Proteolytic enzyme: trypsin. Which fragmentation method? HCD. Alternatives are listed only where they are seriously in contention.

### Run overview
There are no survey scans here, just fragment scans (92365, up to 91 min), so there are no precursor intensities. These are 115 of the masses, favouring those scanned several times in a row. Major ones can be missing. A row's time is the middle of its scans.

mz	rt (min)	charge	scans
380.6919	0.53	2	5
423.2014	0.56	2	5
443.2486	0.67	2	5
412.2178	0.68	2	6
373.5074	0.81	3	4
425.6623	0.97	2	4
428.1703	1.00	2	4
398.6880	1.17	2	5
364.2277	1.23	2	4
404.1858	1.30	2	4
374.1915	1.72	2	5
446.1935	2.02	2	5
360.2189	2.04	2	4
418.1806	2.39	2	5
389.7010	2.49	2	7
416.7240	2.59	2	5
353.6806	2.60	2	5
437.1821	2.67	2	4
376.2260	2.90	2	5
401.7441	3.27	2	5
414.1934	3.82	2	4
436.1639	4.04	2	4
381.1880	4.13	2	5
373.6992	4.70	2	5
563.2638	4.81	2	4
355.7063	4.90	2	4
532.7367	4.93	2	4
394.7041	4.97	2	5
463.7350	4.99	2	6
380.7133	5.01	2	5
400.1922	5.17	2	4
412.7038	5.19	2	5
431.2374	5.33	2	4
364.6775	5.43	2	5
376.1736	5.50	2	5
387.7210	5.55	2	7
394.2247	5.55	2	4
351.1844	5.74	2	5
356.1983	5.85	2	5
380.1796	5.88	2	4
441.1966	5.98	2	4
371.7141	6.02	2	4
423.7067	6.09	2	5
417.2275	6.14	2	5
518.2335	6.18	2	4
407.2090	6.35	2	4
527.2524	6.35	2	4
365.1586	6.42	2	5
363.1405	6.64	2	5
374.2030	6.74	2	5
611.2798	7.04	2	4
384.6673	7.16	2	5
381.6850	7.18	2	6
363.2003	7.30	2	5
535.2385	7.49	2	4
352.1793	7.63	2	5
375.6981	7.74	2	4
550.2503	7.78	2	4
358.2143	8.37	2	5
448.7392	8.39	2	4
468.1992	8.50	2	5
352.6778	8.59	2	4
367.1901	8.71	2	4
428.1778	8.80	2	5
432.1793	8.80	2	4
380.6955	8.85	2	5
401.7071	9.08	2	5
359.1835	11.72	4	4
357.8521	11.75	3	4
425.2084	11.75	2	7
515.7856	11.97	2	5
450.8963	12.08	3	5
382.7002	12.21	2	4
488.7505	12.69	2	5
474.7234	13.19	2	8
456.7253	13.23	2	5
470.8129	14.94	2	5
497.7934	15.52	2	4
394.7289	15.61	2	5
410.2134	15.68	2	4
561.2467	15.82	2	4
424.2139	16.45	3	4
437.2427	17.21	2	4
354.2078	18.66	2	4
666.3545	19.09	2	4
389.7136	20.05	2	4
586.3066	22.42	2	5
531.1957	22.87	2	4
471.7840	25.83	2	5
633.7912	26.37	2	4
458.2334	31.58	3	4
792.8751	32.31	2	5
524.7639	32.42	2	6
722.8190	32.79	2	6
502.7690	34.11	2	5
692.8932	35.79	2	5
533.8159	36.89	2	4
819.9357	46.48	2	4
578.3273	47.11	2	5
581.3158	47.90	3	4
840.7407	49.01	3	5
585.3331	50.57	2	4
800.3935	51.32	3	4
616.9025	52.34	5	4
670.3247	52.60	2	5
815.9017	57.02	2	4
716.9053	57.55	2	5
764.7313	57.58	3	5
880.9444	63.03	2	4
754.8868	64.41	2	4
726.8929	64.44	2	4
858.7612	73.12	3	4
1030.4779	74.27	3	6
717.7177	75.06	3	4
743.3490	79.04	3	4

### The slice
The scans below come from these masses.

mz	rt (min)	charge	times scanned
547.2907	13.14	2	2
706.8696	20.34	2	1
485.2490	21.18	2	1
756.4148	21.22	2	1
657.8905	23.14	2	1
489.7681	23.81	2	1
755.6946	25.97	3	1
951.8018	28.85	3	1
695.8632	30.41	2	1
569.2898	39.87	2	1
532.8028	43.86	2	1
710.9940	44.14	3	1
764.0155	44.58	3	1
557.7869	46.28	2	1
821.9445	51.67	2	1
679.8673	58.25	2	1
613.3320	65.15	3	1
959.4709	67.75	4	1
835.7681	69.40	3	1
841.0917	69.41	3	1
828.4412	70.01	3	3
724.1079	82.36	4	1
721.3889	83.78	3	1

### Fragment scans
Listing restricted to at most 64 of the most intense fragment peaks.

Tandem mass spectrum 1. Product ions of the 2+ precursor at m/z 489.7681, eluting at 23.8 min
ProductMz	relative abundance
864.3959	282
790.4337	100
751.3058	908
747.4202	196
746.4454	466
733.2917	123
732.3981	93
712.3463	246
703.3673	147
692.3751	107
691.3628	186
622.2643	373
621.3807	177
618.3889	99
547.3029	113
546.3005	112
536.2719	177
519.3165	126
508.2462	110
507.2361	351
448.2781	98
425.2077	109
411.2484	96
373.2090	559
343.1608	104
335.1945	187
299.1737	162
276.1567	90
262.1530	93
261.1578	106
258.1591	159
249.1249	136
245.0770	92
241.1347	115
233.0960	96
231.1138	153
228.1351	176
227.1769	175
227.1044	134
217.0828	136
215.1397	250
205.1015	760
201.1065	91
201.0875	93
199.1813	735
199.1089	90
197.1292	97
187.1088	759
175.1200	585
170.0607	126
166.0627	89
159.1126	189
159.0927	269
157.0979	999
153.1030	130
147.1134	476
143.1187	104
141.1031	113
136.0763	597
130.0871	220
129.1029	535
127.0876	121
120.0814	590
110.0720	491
Best hit: TMGAVALTSK
Confidence in the match: 99%
Alternative assignments: nothing close
Peaks accounted for: 147.1134: y1 +K, 335.1945: y3 +TS, 448.2781: y4 +L, 519.3165: y5 +A, 618.3889: y6 +V, 746.4454: y8 +GA, 233.0960: b2 +TM, 129.1029: y1-H2O, 130.0871: y1-NH3, 205.1015: a2
Likely also present: LLEDMNSR, charge 2, m/z 489.24; its peaks: 175.1200: y1, 227.1769: b2, 262.1530: y2, 507.2361: y4, 622.2643: y5, 751.3058: y6, 864.3959: y7

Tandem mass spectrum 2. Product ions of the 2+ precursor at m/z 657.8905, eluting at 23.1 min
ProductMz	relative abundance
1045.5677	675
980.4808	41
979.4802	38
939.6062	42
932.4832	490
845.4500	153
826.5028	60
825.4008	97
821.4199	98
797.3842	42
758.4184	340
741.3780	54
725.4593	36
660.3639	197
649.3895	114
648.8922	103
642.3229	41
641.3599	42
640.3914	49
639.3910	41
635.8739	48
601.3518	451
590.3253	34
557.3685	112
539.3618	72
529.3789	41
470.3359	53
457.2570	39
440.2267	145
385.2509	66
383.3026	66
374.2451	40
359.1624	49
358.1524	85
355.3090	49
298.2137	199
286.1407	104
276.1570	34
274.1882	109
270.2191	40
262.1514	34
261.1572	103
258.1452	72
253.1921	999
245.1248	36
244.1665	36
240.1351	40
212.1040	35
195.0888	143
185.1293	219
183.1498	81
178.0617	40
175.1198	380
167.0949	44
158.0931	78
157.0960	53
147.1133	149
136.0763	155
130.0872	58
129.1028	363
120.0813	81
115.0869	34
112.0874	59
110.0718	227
Best hit: unknown

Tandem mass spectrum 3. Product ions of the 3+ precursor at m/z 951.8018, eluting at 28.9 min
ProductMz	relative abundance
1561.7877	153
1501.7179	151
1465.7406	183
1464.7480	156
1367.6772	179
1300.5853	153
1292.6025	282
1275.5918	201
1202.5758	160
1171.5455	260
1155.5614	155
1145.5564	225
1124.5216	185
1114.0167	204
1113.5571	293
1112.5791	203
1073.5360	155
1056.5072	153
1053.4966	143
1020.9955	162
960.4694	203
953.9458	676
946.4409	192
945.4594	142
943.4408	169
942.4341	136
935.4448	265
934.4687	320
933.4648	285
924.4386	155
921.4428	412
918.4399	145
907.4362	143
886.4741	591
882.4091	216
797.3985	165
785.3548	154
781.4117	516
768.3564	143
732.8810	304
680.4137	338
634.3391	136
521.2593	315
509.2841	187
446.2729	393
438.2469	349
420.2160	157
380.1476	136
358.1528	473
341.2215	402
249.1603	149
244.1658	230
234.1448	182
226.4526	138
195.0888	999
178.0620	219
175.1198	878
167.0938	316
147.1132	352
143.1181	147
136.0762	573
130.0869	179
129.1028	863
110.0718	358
Best hit: ENKPQSYGGYPAPPPSAPYGDPNKPPK
Confidence in the match: 90%
Alternative assignments: nothing close
Peaks accounted for: 147.1132: y1 +K, 244.1658: y2 +P, 341.2215: y3 +P, 680.4137: y6 +PNK, 1112.5791: y10, 1367.6772: y13 +PSA, 1464.7480: y14 +P, 732.8810: y14^2, 1561.7877: y15 +P, 781.4117: y15^2, 1124.5216: b10, 1292.6025: b12 +PA, 129.1028: y1-H2O, 130.0869: y1-NH3, 943.4408: b9-H2O, 1020.9955: b20-H2O^2, 136.0762: Y immonium, 1465.7406: y14 M+1

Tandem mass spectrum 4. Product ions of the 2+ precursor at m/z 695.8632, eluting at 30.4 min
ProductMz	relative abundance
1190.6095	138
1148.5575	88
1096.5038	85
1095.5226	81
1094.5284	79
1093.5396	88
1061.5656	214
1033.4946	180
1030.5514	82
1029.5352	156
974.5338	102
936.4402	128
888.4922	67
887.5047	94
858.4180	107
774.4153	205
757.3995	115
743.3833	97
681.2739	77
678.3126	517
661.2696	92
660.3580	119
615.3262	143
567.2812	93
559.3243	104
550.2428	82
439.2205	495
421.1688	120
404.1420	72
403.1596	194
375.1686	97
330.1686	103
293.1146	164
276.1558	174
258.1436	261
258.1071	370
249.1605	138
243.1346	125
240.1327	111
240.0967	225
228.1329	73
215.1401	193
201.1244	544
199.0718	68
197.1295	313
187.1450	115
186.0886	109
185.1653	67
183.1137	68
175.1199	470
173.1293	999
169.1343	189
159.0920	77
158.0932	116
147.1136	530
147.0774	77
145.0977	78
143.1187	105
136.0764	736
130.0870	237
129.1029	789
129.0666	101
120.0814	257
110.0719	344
Best hit: SLESSLNTGNLQK
Confidence in the match: 99%
Alternative assignments: nothing close
Peaks accounted for: 147.1136: y1 +K, 559.3243: y5, 774.4153: y7 +NT, 887.5047: y8 +L, 974.5338: y9 +S, 1061.5656: y10 +S, 1190.6095: y11 +E, 201.1244: b2 +SL, 330.1686: b3 +E, 129.1029: y1-H2O, 130.0870: y1-NH3, 258.1436: y2-NH3, 183.1137: b2-H2O, 173.1293: a2

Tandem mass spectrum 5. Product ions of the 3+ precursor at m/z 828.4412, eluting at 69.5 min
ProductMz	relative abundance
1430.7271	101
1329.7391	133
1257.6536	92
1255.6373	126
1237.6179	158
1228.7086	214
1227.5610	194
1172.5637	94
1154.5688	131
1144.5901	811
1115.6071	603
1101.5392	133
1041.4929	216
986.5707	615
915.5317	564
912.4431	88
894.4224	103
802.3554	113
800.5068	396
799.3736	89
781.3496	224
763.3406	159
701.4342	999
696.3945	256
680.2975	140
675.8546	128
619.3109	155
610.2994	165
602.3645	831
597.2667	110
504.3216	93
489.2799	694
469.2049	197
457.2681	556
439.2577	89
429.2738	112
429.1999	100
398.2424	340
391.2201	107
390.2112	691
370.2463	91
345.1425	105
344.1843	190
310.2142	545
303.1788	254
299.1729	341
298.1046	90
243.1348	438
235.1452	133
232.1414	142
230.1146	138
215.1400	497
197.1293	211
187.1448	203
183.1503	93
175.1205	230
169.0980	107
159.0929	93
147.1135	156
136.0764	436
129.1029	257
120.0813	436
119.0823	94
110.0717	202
Best hit: LTLEPAAGGDQTTLEADVVLVSAGR
Confidence in the match: 99%
Alternative assignments: nothing close
Peaks accounted for: 175.1205: y1 +R, 232.1414: y2 +G, 303.1788: y3 +A, 390.2112: y4 +S, 489.2799: y5 +V, 602.3645: y6 +L, 701.4342: y7 +V, 800.5068: y8 +V, 915.5317: y9 +D, 986.5707: y10 +A, 1115.6071: y11 +E, 1228.7086: y12 +L, 1329.7391: y13 +T, 215.1400: b2 +LT, 457.2681: b4 +LE, 696.3945: b7 +PAA, 1154.5688: b12, 1255.6373: b13 +T, 197.1293: b2-H2O, 310.2142: b3-H2O, 439.2577: b4-H2O, 1237.6179: b13-H2O, 187.1448: a2, 429.2738: a4, 169.0980: internal PA, 230.1146: internal QT, 243.1348: internal LE, 344.1843: internal TLE, 345.1425: internal DQT, 429.1999: internal LEAD, 469.2049: internal PAAGGD

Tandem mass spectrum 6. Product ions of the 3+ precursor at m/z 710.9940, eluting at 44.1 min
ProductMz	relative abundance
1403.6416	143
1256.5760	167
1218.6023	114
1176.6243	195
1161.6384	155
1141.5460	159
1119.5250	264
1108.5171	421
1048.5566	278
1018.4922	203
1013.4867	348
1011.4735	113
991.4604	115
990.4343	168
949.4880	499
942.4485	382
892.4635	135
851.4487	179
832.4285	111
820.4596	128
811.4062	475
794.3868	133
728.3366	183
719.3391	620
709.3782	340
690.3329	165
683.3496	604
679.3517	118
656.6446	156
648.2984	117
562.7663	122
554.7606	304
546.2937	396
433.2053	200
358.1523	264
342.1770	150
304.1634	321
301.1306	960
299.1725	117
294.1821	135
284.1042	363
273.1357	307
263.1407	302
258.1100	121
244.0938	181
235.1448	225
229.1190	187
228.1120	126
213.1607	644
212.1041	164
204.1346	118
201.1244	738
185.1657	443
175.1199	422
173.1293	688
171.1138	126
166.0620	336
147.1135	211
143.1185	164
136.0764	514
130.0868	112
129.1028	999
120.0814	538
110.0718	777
Best hit: YHGLQEFDQAMQHLEER
Confidence in the match: 99%
Alternative assignments: nothing close
Peaks accounted for: 175.1199: y1 +R, 304.1634: y2 +E, 433.2053: y3 +E, 546.2937: y4 +L, 683.3496: y5 +H, 342.1770: y5^2, 811.4062: y6 +Q, 942.4485: y7 +M, 1013.4867: y8 +A, 1141.5460: y9 +Q, 1256.5760: y10 +D, 1403.6416: y11 +F, 656.6446: y16^3, 301.1306: b2 +YH, 358.1523: b3 +G, 728.3366: b6 +LQE, 990.4343: b8 +FD, 794.3868: y6-NH3, 562.7663: y9-NH3^2, 273.1357: a2, 143.1185: internal GL-CO, 171.1138: internal GL, 244.0938: internal DQ, 258.1100: internal QE, 299.1725: internal GLQ, 110.0718: H immonium, 120.0814: F immonium, 136.0764: Y immonium

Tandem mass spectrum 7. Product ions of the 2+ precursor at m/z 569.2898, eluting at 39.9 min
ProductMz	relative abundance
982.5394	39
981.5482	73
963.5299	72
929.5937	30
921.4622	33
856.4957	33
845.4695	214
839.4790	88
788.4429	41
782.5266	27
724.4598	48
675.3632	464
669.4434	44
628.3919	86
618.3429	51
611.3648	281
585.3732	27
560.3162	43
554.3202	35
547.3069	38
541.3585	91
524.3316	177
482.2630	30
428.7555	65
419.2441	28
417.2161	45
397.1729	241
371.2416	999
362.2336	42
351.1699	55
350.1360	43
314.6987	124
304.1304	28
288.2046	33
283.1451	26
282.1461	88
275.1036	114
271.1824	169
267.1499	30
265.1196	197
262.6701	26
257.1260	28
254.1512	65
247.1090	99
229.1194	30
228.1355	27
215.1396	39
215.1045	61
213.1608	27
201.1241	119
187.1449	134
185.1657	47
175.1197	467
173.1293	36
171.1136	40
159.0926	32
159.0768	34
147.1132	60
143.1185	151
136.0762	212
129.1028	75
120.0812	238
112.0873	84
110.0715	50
Best hit: EYGIGAQMLR
Confidence in the match: 99%
Alternative assignments: nothing close
Peaks accounted for: 175.1197: y1 +R, 288.2046: y2 +L, 419.2441: y3 +M, 547.3069: y4 +Q, 618.3429: y5 +A, 675.3632: y6 +G, 788.4429: y7 +I, 845.4695: y8 +G, 350.1360: b3 +EYG, 275.1036: b2-H2O, 265.1196: a2, 228.1355: internal GIG, 257.1260: internal GAQ, 112.0873: R-NH3 immonium, 136.0762: Y immonium

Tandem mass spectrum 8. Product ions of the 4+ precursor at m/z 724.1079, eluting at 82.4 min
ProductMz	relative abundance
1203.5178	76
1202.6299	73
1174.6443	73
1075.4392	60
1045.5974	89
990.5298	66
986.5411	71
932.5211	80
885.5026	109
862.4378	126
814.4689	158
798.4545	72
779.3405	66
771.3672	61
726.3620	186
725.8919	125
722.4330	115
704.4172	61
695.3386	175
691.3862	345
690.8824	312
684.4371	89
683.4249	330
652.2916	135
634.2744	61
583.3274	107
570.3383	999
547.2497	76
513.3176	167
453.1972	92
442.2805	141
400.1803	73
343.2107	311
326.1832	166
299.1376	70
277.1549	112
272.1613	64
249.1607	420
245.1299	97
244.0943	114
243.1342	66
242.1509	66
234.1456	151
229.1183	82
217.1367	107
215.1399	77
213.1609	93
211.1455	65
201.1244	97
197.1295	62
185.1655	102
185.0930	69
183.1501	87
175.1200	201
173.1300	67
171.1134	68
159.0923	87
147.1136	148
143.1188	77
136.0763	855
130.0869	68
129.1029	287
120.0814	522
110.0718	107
Best hit: YIPSNTFSYYDQVLDTTAMLGAVPAR
Confidence in the match: 90%
Alternative assignments: nothing close
Peaks accounted for: 175.1200: y1 +R, 343.2107: y3 +PA, 442.2805: y4 +V, 513.3176: y5 +A, 570.3383: y6 +G, 683.4249: y7 +L, 814.4689: y8 +M, 885.5026: y9 +A, 986.5411: y10 +T, 1202.6299: y12 +DT, 277.1549: b2 +YI, 326.1832: y3-NH3, 249.1607: a2, 143.1188: internal LG-CO, 171.1134: internal LG, 183.1501: internal IP-CO, 185.0930: internal PS, 185.1655: internal VL-CO, 197.1295: internal VP, 201.1244: internal LD-CO, 211.1455: internal IP, 213.1609: internal VL, 229.1183: internal LD, 242.1509: internal LGA, 244.0943: internal DQ, 299.1376: internal PSN, 120.0814: F immonium, 136.0763: Y immonium

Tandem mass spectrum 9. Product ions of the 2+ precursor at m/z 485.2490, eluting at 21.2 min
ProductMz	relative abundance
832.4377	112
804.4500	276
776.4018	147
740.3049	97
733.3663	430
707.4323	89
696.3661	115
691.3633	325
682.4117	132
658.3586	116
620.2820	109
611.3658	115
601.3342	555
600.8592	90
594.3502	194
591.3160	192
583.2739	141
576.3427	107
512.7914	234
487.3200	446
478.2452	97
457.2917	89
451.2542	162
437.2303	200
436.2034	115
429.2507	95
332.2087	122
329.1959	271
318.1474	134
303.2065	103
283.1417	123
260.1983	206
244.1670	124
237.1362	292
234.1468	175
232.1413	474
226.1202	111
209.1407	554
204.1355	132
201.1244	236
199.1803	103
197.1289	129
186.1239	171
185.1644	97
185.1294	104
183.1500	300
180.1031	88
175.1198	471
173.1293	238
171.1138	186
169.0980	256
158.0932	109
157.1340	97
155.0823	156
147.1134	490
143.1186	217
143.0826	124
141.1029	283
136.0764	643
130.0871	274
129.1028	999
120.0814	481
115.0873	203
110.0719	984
Best hit: HVLWSN[Deamidated]GR
Confidence in the match: 98%
Alternative assignments: nothing close
Peaks accounted for: 175.1198: y1 +R, 232.1413: y2 +G, 620.2820: y5 +WSN[Deamidated], 733.3663: y6 +L, 832.4377: y7 +V, 237.1362: b2 +HV, 158.0932: y1-NH3, 332.2087: b3-H2O, 209.1407: a2, 110.0719: H immonium

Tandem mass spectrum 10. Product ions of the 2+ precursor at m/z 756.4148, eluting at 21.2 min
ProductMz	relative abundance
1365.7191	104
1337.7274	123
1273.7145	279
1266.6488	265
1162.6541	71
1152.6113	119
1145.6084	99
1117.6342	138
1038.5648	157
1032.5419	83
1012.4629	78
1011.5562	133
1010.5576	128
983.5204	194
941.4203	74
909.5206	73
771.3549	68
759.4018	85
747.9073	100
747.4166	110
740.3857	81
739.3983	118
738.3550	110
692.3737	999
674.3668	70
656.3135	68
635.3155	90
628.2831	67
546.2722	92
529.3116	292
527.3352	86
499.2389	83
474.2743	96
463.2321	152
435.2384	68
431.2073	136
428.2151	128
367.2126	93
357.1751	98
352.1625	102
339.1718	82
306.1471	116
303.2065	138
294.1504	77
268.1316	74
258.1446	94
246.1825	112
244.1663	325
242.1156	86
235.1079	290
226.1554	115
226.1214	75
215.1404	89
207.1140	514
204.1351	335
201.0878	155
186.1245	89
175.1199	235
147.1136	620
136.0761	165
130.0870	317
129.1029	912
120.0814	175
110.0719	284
Best hit: ASTLRPPSVEGGNVK
Confidence in the match: 90%
Alternative assignments: nothing close
Peaks accounted for: 147.1136: y1 +K, 246.1825: y2 +V, 474.2743: y5 +GGN, 983.5204: y10, 529.3116: b5, 909.5206: b9, 1038.5648: b10 +E, 1152.6113: b12 +GG, 1266.6488: b13 +N, 1365.7191: b14 +V, 129.1029: y1-H2O, 130.0870: y1-NH3, 242.1156: b3-H2O, 1337.7274: a14, 747.4166: precursor-H2O^2, 747.9073: precursor-NH3^2

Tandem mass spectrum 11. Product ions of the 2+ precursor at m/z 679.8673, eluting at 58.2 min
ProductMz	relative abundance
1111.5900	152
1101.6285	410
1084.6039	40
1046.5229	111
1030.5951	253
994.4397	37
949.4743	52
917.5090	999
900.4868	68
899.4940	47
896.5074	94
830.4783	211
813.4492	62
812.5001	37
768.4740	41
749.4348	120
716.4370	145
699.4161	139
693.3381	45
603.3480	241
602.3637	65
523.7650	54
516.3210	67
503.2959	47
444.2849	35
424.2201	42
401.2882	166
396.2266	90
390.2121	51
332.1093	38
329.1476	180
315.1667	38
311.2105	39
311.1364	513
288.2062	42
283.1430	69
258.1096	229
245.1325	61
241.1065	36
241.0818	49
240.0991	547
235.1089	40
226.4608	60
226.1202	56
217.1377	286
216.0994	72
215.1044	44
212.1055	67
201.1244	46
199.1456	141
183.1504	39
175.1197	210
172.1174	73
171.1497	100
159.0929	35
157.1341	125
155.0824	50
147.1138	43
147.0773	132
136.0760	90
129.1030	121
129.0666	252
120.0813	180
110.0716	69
Best hit: EQAISNLSDLLR
Confidence in the match: 99%
Alternative assignments: nothing close
Peaks accounted for: 175.1197: y1 +R, 288.2062: y2 +L, 401.2882: y3 +L, 516.3210: y4 +D, 603.3480: y5 +S, 716.4370: y6 +L, 830.4783: y7 +N, 917.5090: y8 +S, 1030.5951: y9 +I, 1101.6285: y10 +A, 258.1096: b2 +EQ, 329.1476: b3 +A, 813.4492: y7-NH3, 899.4940: y8-H2O, 900.4868: y8-NH3, 1084.6039: y10-NH3, 240.0991: b2-H2O, 241.0818: b2-NH3, 311.1364: b3-H2O, 424.2201: b4-H2O, 201.1244: internal IS, 315.1667: internal ISN
Likely also present: MISQFFVLSQR, charge 2, m/z 678.36; its peaks: 245.1325: b2, 390.2121: y3, 503.2959: y4, 602.3637: y5, 749.4348: y6, 896.5074: y7, 1111.5900: y9

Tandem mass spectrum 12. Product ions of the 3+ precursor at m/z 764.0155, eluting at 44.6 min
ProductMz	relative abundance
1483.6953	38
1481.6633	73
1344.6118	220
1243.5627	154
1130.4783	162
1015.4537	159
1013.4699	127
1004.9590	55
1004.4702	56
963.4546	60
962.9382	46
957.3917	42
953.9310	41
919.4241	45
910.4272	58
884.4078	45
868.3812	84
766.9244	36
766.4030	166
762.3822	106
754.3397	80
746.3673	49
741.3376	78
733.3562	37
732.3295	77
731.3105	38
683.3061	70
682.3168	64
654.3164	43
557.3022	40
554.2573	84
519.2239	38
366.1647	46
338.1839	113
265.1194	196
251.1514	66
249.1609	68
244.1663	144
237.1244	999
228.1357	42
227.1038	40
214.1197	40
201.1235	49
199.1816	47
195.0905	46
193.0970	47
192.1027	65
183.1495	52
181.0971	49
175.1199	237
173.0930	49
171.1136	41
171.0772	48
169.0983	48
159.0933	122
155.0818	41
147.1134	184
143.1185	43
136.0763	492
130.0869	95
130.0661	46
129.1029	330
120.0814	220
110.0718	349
Best hit: TYTSAGDLHTLDFNAESEYR
Confidence in the match: 99%
Alternative assignments: nothing close
Peaks accounted for: 175.1199: y1 +R, 338.1839: y2 +Y, 554.2573: y4 +SE, 683.3061: y5 +E, 754.3397: y6 +A, 868.3812: y7 +N, 1015.4537: y8 +F, 1130.4783: y9 +D, 1243.5627: y10 +L, 1344.6118: y11 +T, 1481.6633: y12 +H, 741.3376: y12^2, 919.4241: y16^2, 962.9382: y17^2 +S, 1013.4699: y18^2 +T, 265.1194: b2 +TY, 366.1647: b3 +T, 732.3295: y12-H2O^2, 910.4272: y16-H2O^2, 953.9310: y17-H2O^2, 1004.9590: y18-NH3^2, 237.1244: a2, 251.1514: internal LH, 110.0718: H immonium, 120.0814: F immonium, 136.0763: Y immonium

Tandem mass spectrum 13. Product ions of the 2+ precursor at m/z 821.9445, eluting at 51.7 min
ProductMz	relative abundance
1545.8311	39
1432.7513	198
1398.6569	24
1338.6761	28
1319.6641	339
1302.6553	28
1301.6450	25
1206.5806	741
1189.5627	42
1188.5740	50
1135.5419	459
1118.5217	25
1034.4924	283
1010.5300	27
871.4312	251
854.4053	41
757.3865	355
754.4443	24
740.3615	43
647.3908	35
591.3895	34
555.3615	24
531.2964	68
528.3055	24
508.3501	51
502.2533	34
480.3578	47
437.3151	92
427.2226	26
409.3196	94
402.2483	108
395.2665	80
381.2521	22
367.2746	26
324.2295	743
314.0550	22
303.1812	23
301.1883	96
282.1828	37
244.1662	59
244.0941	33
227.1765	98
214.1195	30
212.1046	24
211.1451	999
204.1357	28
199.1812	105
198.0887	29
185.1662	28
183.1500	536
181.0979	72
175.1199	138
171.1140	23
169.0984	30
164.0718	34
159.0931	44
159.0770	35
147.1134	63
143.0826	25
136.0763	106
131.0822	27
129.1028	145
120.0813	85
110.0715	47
Best hit: PLLIATYNPEEGAVR
Confidence in the match: 99%
Alternative assignments: nothing close
Peaks accounted for: 175.1199: y1 +R, 402.2483: y4 +GAV, 531.2964: y5 +E, 757.3865: y7 +PE, 871.4312: y8 +N, 1034.4924: y9 +Y, 1135.5419: y10 +T, 1206.5806: y11 +A, 1319.6641: y12 +I, 1432.7513: y13 +L, 1545.8311: y14 +L, 211.1451: b2 +PL, 324.2295: b3 +L, 437.3151: b4 +I, 508.3501: b5 +A, 740.3615: y7-NH3, 854.4053: y8-NH3, 1118.5217: y10-NH3, 1188.5740: y11-H2O, 1189.5627: y11-NH3, 1301.6450: y12-H2O, 591.3895: b6-H2O, 183.1500: a2, 409.3196: a4, 480.3578: a5, 171.1140: internal AV, 199.1812: internal LL-CO, 212.1046: internal NP, 227.1765: internal LL, 136.0763: Y immonium, 1302.6553: y12-H2O M+1

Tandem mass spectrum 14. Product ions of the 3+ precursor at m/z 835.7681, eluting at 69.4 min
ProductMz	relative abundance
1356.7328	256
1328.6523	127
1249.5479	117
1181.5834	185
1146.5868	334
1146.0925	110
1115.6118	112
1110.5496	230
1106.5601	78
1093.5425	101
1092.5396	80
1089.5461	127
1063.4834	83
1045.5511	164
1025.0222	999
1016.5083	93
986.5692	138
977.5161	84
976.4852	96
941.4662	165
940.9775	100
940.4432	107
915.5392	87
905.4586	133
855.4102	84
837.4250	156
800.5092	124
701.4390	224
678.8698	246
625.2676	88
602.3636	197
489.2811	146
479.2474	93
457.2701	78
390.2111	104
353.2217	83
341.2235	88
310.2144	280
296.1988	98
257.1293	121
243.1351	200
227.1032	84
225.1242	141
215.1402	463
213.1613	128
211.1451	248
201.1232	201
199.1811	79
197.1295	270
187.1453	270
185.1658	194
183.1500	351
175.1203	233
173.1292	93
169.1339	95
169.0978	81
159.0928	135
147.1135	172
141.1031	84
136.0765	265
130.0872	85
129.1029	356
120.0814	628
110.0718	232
Compared with scan 5, the neutral mass is about 21.98 Da heavier. Shared peaks include that scan's y4, y5, y6, y7, y8, y9, y10 and y11.
Best hit: LTLEPAAGGDQTTLEADVVLVSAGR with a sodium ion in place of a proton (+21.982 Da); the site is not settled
Confidence in the match: 90%
Alternative assignments: nothing close
Peaks accounted for: 175.1203: y1 +R, 390.2111: y4 +SAG, 489.2811: y5 +V, 602.3636: y6 +L, 701.4390: y7 +V, 800.5092: y8 +V, 915.5392: y9 +D, 986.5692: y10 +A, 1115.6118: y11 +E, 905.4586: y18^2, 940.9775: y19^2 +A, 976.4852: y20^2 +A, 1025.0222: y21^2 +P, 1089.5461: y22^2 +E, 1146.0925: y23^2 +L, 215.1402: b2 +LT, 457.2701: b4 +LE, 1016.5083: y21-NH3^2, 197.1295: b2-H2O, 310.2144: b3-H2O, 187.1453: a2

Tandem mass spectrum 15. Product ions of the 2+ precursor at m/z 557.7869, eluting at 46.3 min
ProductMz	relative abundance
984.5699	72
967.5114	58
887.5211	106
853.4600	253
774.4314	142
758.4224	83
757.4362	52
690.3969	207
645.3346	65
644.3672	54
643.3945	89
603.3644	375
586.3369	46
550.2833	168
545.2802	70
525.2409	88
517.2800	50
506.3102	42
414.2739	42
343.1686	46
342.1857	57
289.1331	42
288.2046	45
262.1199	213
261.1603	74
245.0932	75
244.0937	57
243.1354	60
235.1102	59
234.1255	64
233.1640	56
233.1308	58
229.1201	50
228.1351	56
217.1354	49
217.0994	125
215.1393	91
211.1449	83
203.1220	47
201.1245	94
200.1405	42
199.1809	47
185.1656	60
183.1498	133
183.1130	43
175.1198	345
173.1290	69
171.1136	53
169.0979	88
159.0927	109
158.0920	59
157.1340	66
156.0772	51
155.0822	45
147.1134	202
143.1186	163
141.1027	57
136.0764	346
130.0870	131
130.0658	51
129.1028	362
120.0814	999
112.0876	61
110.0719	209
Best hit: FNYSPAFLR
Confidence in the match: 99%
Alternative assignments: nothing close
Peaks accounted for: 175.1198: y1 +R, 288.2046: y2 +L, 506.3102: y4 +AF, 603.3644: y5 +P, 690.3969: y6 +S, 853.4600: y7 +Y, 967.5114: y8 +N, 262.1199: b2 +FN, 158.0920: y1-NH3, 586.3369: y5-NH3, 245.0932: b2-NH3, 234.1255: a2, 141.1027: internal PA-CO, 169.0979: internal PA, 233.1640: internal FL-CO, 261.1603: internal FL, 112.0876: R-NH3 immonium, 120.0814: F immonium, 136.0764: Y immonium

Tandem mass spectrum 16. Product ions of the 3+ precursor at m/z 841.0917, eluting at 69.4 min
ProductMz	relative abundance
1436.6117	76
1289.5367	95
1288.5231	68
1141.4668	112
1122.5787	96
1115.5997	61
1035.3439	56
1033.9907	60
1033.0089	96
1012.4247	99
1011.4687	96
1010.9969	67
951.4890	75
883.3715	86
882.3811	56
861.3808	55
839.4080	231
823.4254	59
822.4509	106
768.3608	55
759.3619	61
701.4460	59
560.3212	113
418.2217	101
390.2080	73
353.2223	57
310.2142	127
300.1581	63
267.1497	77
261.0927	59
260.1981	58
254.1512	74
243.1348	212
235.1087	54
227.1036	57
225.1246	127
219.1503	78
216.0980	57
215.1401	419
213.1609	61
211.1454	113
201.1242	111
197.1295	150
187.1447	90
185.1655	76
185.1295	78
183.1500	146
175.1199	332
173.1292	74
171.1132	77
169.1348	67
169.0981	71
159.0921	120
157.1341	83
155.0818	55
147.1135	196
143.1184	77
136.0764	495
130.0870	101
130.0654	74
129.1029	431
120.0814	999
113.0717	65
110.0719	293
Best hit: LTLEPAAGGDQTTLEADVVLVSAGR and a potassium ion in place of a proton (+37.956 Da), position not fixed by the fragments
Confidence in the match: 40%
Alternative assignments: nothing close
Peaks accounted for: 175.1199: y1 +R, 390.2080: y4 +SAG, 1115.5997: y11, 1033.0089: y21^2, 215.1401: b2 +LT, 197.1295: b2-H2O, 310.2142: b3-H2O, 187.1447: a2

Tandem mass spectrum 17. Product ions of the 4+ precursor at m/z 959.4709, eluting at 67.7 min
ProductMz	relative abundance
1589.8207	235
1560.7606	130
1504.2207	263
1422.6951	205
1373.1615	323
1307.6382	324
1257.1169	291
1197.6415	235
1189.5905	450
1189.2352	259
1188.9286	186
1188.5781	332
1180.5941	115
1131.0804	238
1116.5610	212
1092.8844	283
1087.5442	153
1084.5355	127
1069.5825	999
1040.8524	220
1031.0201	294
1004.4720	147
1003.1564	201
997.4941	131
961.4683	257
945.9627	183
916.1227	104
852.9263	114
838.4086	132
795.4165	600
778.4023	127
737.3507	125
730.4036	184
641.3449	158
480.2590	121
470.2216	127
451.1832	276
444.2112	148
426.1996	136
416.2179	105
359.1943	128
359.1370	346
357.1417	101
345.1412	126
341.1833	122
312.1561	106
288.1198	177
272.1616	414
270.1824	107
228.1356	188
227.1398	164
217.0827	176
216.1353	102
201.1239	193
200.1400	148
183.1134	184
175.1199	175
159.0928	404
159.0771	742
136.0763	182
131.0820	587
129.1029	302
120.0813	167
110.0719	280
Best hit: SALSEAGVIYVMTHDSIGLGEDGPTHQPIEHLASFR
Confidence in the match: 99%
Alternative assignments: nothing close
Peaks accounted for: 175.1199: y1 +R, 480.2590: y4 +ASF, 730.4036: y6 +HL, 1069.5825: y9 +PIE, 1197.6415: y10 +Q, 1589.8207: y14, 795.4165: y14^2, 852.9263: y15^2 +D, 945.9627: y17^2 +GE, 1031.0201: y19^2 +GL, 1131.0804: y21^2 +SI, 1188.5781: y22^2 +D, 1257.1169: y23^2 +H, 838.4086: y23^3, 1307.6382: y24^2 +T, 1373.1615: y25^2 +M, 1422.6951: y26^2 +V, 1504.2207: y27^2 +Y, 1003.1564: y27^3, 1560.7606: y28^2 +I, 1040.8524: y28^3, 1092.8844: y30^3 +GV, 1116.5610: y31^3 +A, 159.0771: b2 +SA, 272.1616: b3 +L, 359.1943: b4 +S, 341.1833: b4-H2O, 470.2216: b5-H2O, 131.0820: a2, 183.1134: internal LS-H2O, 201.1239: internal LS, 217.0827: internal SE, 228.1356: internal AGV, 270.1824: internal GVI, 288.1198: internal SEA, 345.1412: internal SEAG, 110.0719: H immonium, 120.0813: F immonium, 136.0763: Y immonium

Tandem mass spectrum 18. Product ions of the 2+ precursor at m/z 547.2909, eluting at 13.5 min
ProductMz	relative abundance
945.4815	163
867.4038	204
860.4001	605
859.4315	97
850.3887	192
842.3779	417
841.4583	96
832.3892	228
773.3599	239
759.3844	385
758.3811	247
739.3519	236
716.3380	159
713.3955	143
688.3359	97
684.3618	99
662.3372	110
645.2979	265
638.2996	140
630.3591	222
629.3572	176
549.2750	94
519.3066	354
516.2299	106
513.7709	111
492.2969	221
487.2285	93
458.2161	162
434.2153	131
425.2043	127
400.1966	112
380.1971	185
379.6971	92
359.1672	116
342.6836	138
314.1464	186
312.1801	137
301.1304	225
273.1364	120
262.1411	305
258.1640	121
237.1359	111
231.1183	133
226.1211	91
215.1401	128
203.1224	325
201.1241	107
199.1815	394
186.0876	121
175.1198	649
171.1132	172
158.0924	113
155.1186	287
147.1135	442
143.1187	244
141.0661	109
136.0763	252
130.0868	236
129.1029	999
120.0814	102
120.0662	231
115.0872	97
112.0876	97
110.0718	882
Best hit: LLQTSTSSEK
Confidence in the match: 90%
Alternative assignments: nothing close
Peaks accounted for: 147.1135: y1 +K, 638.2996: y6, 739.3519: y7 +T, 867.4038: y8 +Q, 129.1029: y1-H2O, 130.0868: y1-NH3, 850.3887: y8-NH3, 425.2043: y8-H2O^2, 713.3955: b7-H2O, 199.1815: a2

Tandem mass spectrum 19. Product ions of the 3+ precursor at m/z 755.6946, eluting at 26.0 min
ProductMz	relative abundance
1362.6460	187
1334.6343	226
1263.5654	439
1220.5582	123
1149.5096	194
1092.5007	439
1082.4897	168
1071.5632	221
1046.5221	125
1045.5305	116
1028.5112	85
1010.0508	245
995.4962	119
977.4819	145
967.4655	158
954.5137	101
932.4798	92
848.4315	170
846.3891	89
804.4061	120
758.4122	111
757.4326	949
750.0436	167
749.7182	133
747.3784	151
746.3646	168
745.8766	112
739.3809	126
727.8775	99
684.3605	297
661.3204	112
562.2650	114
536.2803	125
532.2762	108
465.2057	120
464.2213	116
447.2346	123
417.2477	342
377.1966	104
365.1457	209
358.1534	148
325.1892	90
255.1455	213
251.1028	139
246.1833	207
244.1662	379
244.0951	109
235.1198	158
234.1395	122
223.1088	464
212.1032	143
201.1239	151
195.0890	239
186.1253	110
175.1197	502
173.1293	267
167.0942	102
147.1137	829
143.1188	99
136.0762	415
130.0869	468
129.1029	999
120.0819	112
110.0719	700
Best hit: HPNIITGPDTHDYSNSNLNR
Confidence in the match: 90%
Alternative assignments: nothing close
Peaks accounted for: 175.1197: y1 +R, 804.4061: y7, 967.4655: y8 +Y, 1082.4897: y9 +D, 235.1198: b2 +HP, 1046.5221: b10, 1028.5112: b10-H2O, 110.0719: H immonium, 136.0762: Y immonium

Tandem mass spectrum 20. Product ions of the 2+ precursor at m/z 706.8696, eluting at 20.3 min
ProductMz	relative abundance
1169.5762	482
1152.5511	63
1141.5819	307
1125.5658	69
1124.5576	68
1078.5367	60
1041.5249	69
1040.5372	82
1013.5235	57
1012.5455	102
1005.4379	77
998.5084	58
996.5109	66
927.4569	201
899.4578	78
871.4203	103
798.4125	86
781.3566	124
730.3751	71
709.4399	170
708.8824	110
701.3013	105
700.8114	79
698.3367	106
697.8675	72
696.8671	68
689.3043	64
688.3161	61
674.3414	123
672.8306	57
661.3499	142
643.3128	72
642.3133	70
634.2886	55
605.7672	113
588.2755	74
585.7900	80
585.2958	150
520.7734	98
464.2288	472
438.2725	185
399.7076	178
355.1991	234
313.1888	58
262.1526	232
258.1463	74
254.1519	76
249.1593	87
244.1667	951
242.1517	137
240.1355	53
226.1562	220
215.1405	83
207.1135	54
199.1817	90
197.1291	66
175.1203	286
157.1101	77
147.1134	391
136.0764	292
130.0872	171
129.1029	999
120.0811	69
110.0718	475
Best hit: RPYPFHEIEPK
Confidence in the match: 99%
Alternative assignments: nothing close
Peaks accounted for: 147.1134: y1 +K, 244.1667: y2 +P, 899.4578: y7, 996.5109: y8 +P, 661.3499: b5, 798.4125: b6 +H, 399.7076: b6^2, 927.4569: b7 +E, 464.2288: b7^2, 1040.5372: b8 +I, 520.7734: b8^2, 1169.5762: b9 +E, 585.2958: b9^2, 129.1029: y1-H2O, 130.0872: y1-NH3, 226.1562: y2-H2O, 355.1991: y3-H2O, 1141.5819: y9-H2O, 1152.5511: b9-NH3, 1012.5455: a8, 697.8675: precursor-H2O^2, 110.0718: H immonium, 120.0811: F immonium, 136.0764: Y immonium

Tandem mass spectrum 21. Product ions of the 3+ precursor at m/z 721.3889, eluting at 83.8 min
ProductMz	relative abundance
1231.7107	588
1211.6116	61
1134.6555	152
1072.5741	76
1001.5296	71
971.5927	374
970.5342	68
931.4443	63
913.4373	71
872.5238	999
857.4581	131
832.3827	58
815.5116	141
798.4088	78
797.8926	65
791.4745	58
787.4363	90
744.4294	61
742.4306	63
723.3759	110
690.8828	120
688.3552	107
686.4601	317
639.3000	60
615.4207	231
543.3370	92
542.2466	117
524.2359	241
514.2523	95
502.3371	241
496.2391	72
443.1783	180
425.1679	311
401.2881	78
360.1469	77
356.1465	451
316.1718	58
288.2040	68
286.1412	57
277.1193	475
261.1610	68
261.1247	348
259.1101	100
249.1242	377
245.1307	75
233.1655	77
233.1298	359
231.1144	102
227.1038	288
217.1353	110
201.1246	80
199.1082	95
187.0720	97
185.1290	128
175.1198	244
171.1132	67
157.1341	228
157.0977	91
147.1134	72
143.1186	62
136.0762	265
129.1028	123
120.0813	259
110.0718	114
Best hit: EFIPEESVPYVGEALTILR
Confidence in the match: 90%
Alternative assignments: nothing close
Peaks accounted for: 175.1198: y1 +R, 288.2040: y2 +L, 401.2881: y3 +I, 502.3371: y4 +T, 615.4207: y5 +L, 686.4601: y6 +A, 872.5238: y8 +GE, 971.5927: y9 +V, 1134.6555: y10 +Y, 1231.7107: y11 +P, 277.1193: b2 +EF, 832.3827: b7, 931.4443: b8 +V, 259.1101: b2-H2O, 913.4373: b8-H2O, 249.1242: a2, 129.1028: internal VG-CO, 157.0977: internal VG, 157.1341: internal AL-CO, 185.1290: internal AL, 187.0720: internal GE, 199.1082: internal PE-CO, 227.1038: internal PE, 233.1298: internal PY-CO, 233.1655: internal FI-CO, 261.1247: internal PY, 261.1610: internal FI, 286.1412: internal VGE, 356.1465: internal PEE, 443.1783: internal PEES, 542.2466: internal PEESV, 639.3000: internal PEESVP, 120.0813: F immonium, 136.0762: Y immonium

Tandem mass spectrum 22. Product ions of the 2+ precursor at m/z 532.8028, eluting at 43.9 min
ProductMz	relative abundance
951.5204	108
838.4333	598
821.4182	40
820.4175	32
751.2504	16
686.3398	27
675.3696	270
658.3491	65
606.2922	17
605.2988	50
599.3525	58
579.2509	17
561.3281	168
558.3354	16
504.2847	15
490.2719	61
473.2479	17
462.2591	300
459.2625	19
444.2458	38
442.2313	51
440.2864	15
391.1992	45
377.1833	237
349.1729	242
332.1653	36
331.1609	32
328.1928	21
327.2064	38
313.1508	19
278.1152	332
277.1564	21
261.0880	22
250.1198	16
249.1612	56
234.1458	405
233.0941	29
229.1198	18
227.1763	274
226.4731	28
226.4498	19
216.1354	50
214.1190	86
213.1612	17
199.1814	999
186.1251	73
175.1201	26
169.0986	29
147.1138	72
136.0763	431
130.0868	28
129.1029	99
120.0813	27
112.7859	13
Best hit: ILYNVLDSK
Confidence in the match: 50%
Alternative assignments: LLYNVLDSK - 50%
The sequence fits with Ile and with Leu.
Peaks accounted for (first sequence): 147.1138: y1 +K, 234.1458: y2 +S, 349.1729: y3 +D, 462.2591: y4 +L, 561.3281: y5 +V, 675.3696: y6 +N, 838.4333: y7 +Y, 951.5204: y8 +L, 227.1763: b2 +IL, 504.2847: b4 +YN, 129.1029: y1-H2O, 130.0868: y1-NH3, 216.1354: y2-H2O, 331.1609: y3-H2O, 444.2458: y4-H2O, 658.3491: y6-NH3, 820.4175: y7-H2O, 199.1814: a2, 186.1251: internal NV-CO, 213.1612: internal VL, 214.1190: internal NV, 229.1198: internal LD, 249.1612: internal LY-CO, 250.1198: internal YN-CO, 277.1564: internal LY, 278.1152: internal YN, 327.2064: internal NVL, 377.1833: internal YNV, 391.1992: internal LYN, 442.2313: internal NVLD, 490.2719: internal LYNV, 136.0763: Y immonium

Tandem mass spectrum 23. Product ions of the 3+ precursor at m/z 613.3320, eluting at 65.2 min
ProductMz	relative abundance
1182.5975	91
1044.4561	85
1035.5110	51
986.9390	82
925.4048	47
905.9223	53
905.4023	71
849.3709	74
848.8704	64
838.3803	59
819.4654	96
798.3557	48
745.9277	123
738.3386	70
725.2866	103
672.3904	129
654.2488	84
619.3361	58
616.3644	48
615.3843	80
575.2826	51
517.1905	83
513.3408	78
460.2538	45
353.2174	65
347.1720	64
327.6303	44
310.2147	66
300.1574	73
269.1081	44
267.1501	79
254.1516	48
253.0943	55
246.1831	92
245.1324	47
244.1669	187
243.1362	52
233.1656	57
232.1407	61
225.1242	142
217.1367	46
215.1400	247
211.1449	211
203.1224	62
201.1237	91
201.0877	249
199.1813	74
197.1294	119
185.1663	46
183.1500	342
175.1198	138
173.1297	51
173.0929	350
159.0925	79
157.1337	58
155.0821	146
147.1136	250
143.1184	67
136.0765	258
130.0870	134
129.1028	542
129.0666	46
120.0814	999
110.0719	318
Best hit: AEFFFDRGELLGPLVK
Confidence in the match: 90%
Alternative assignments: nothing close
Peaks accounted for: 147.1136: y1 +K, 246.1831: y2 +V, 513.3408: y5 +GPL, 672.3904: y12^2, 745.9277: y13^2 +F, 819.4654: y14^2 +F, 201.0877: b2 +AE, 129.1028: y1-H2O, 130.0870: y1-NH3, 173.0929: a2, 300.1574: internal GEL, 310.2147: internal PLV, 120.0814: F immonium

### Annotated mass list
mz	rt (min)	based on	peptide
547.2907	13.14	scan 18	LLQTSTSSEK
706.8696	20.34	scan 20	RPYPFHEIEPK
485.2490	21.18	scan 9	HVLWSN[Deamidated]GR
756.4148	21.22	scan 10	ASTLRPPSVEGGNVK
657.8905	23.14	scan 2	unassigned
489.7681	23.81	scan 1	TMGAVALTSK
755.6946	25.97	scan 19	HPNIITGPDTHDYSNSNLNR
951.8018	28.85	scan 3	ENKPQSYGGYPAPPPSAPYGDPNKPPK
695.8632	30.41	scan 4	SLESSLNTGNLQK
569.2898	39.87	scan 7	EYGIGAQMLR
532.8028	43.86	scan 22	ILYNVLDSK (I or L uncertain)
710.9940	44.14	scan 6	YHGLQEFDQAMQHLEER
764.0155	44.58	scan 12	TYTSAGDLHTLDFNAESEYR
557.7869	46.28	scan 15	FNYSPAFLR
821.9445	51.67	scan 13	PLLIATYNPEEGAVR
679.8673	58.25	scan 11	EQAISNLSDLLR
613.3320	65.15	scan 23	AEFFFDRGELLGPLVK
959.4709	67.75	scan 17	SALSEAGVIYVMTHDSIGLGEDGPTHQPIEHLASFR
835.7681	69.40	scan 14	LTLEPAAGGDQTTLEADVVLVSAGR with a sodium ion in place of a proton (+21.982 Da) (unlocalised)
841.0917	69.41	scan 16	LTLEPAAGGDQTTLEADVVLVSAGR + a potassium ion in place of a proton (+37.956 Da) (site open) (only a guess)
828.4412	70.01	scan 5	LTLEPAAGGDQTTLEADVVLVSAGR
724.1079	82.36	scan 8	YIPSNTFSYYDQVLDTTAMLGAVPAR
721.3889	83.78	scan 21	EFIPEESVPYVGEALTILR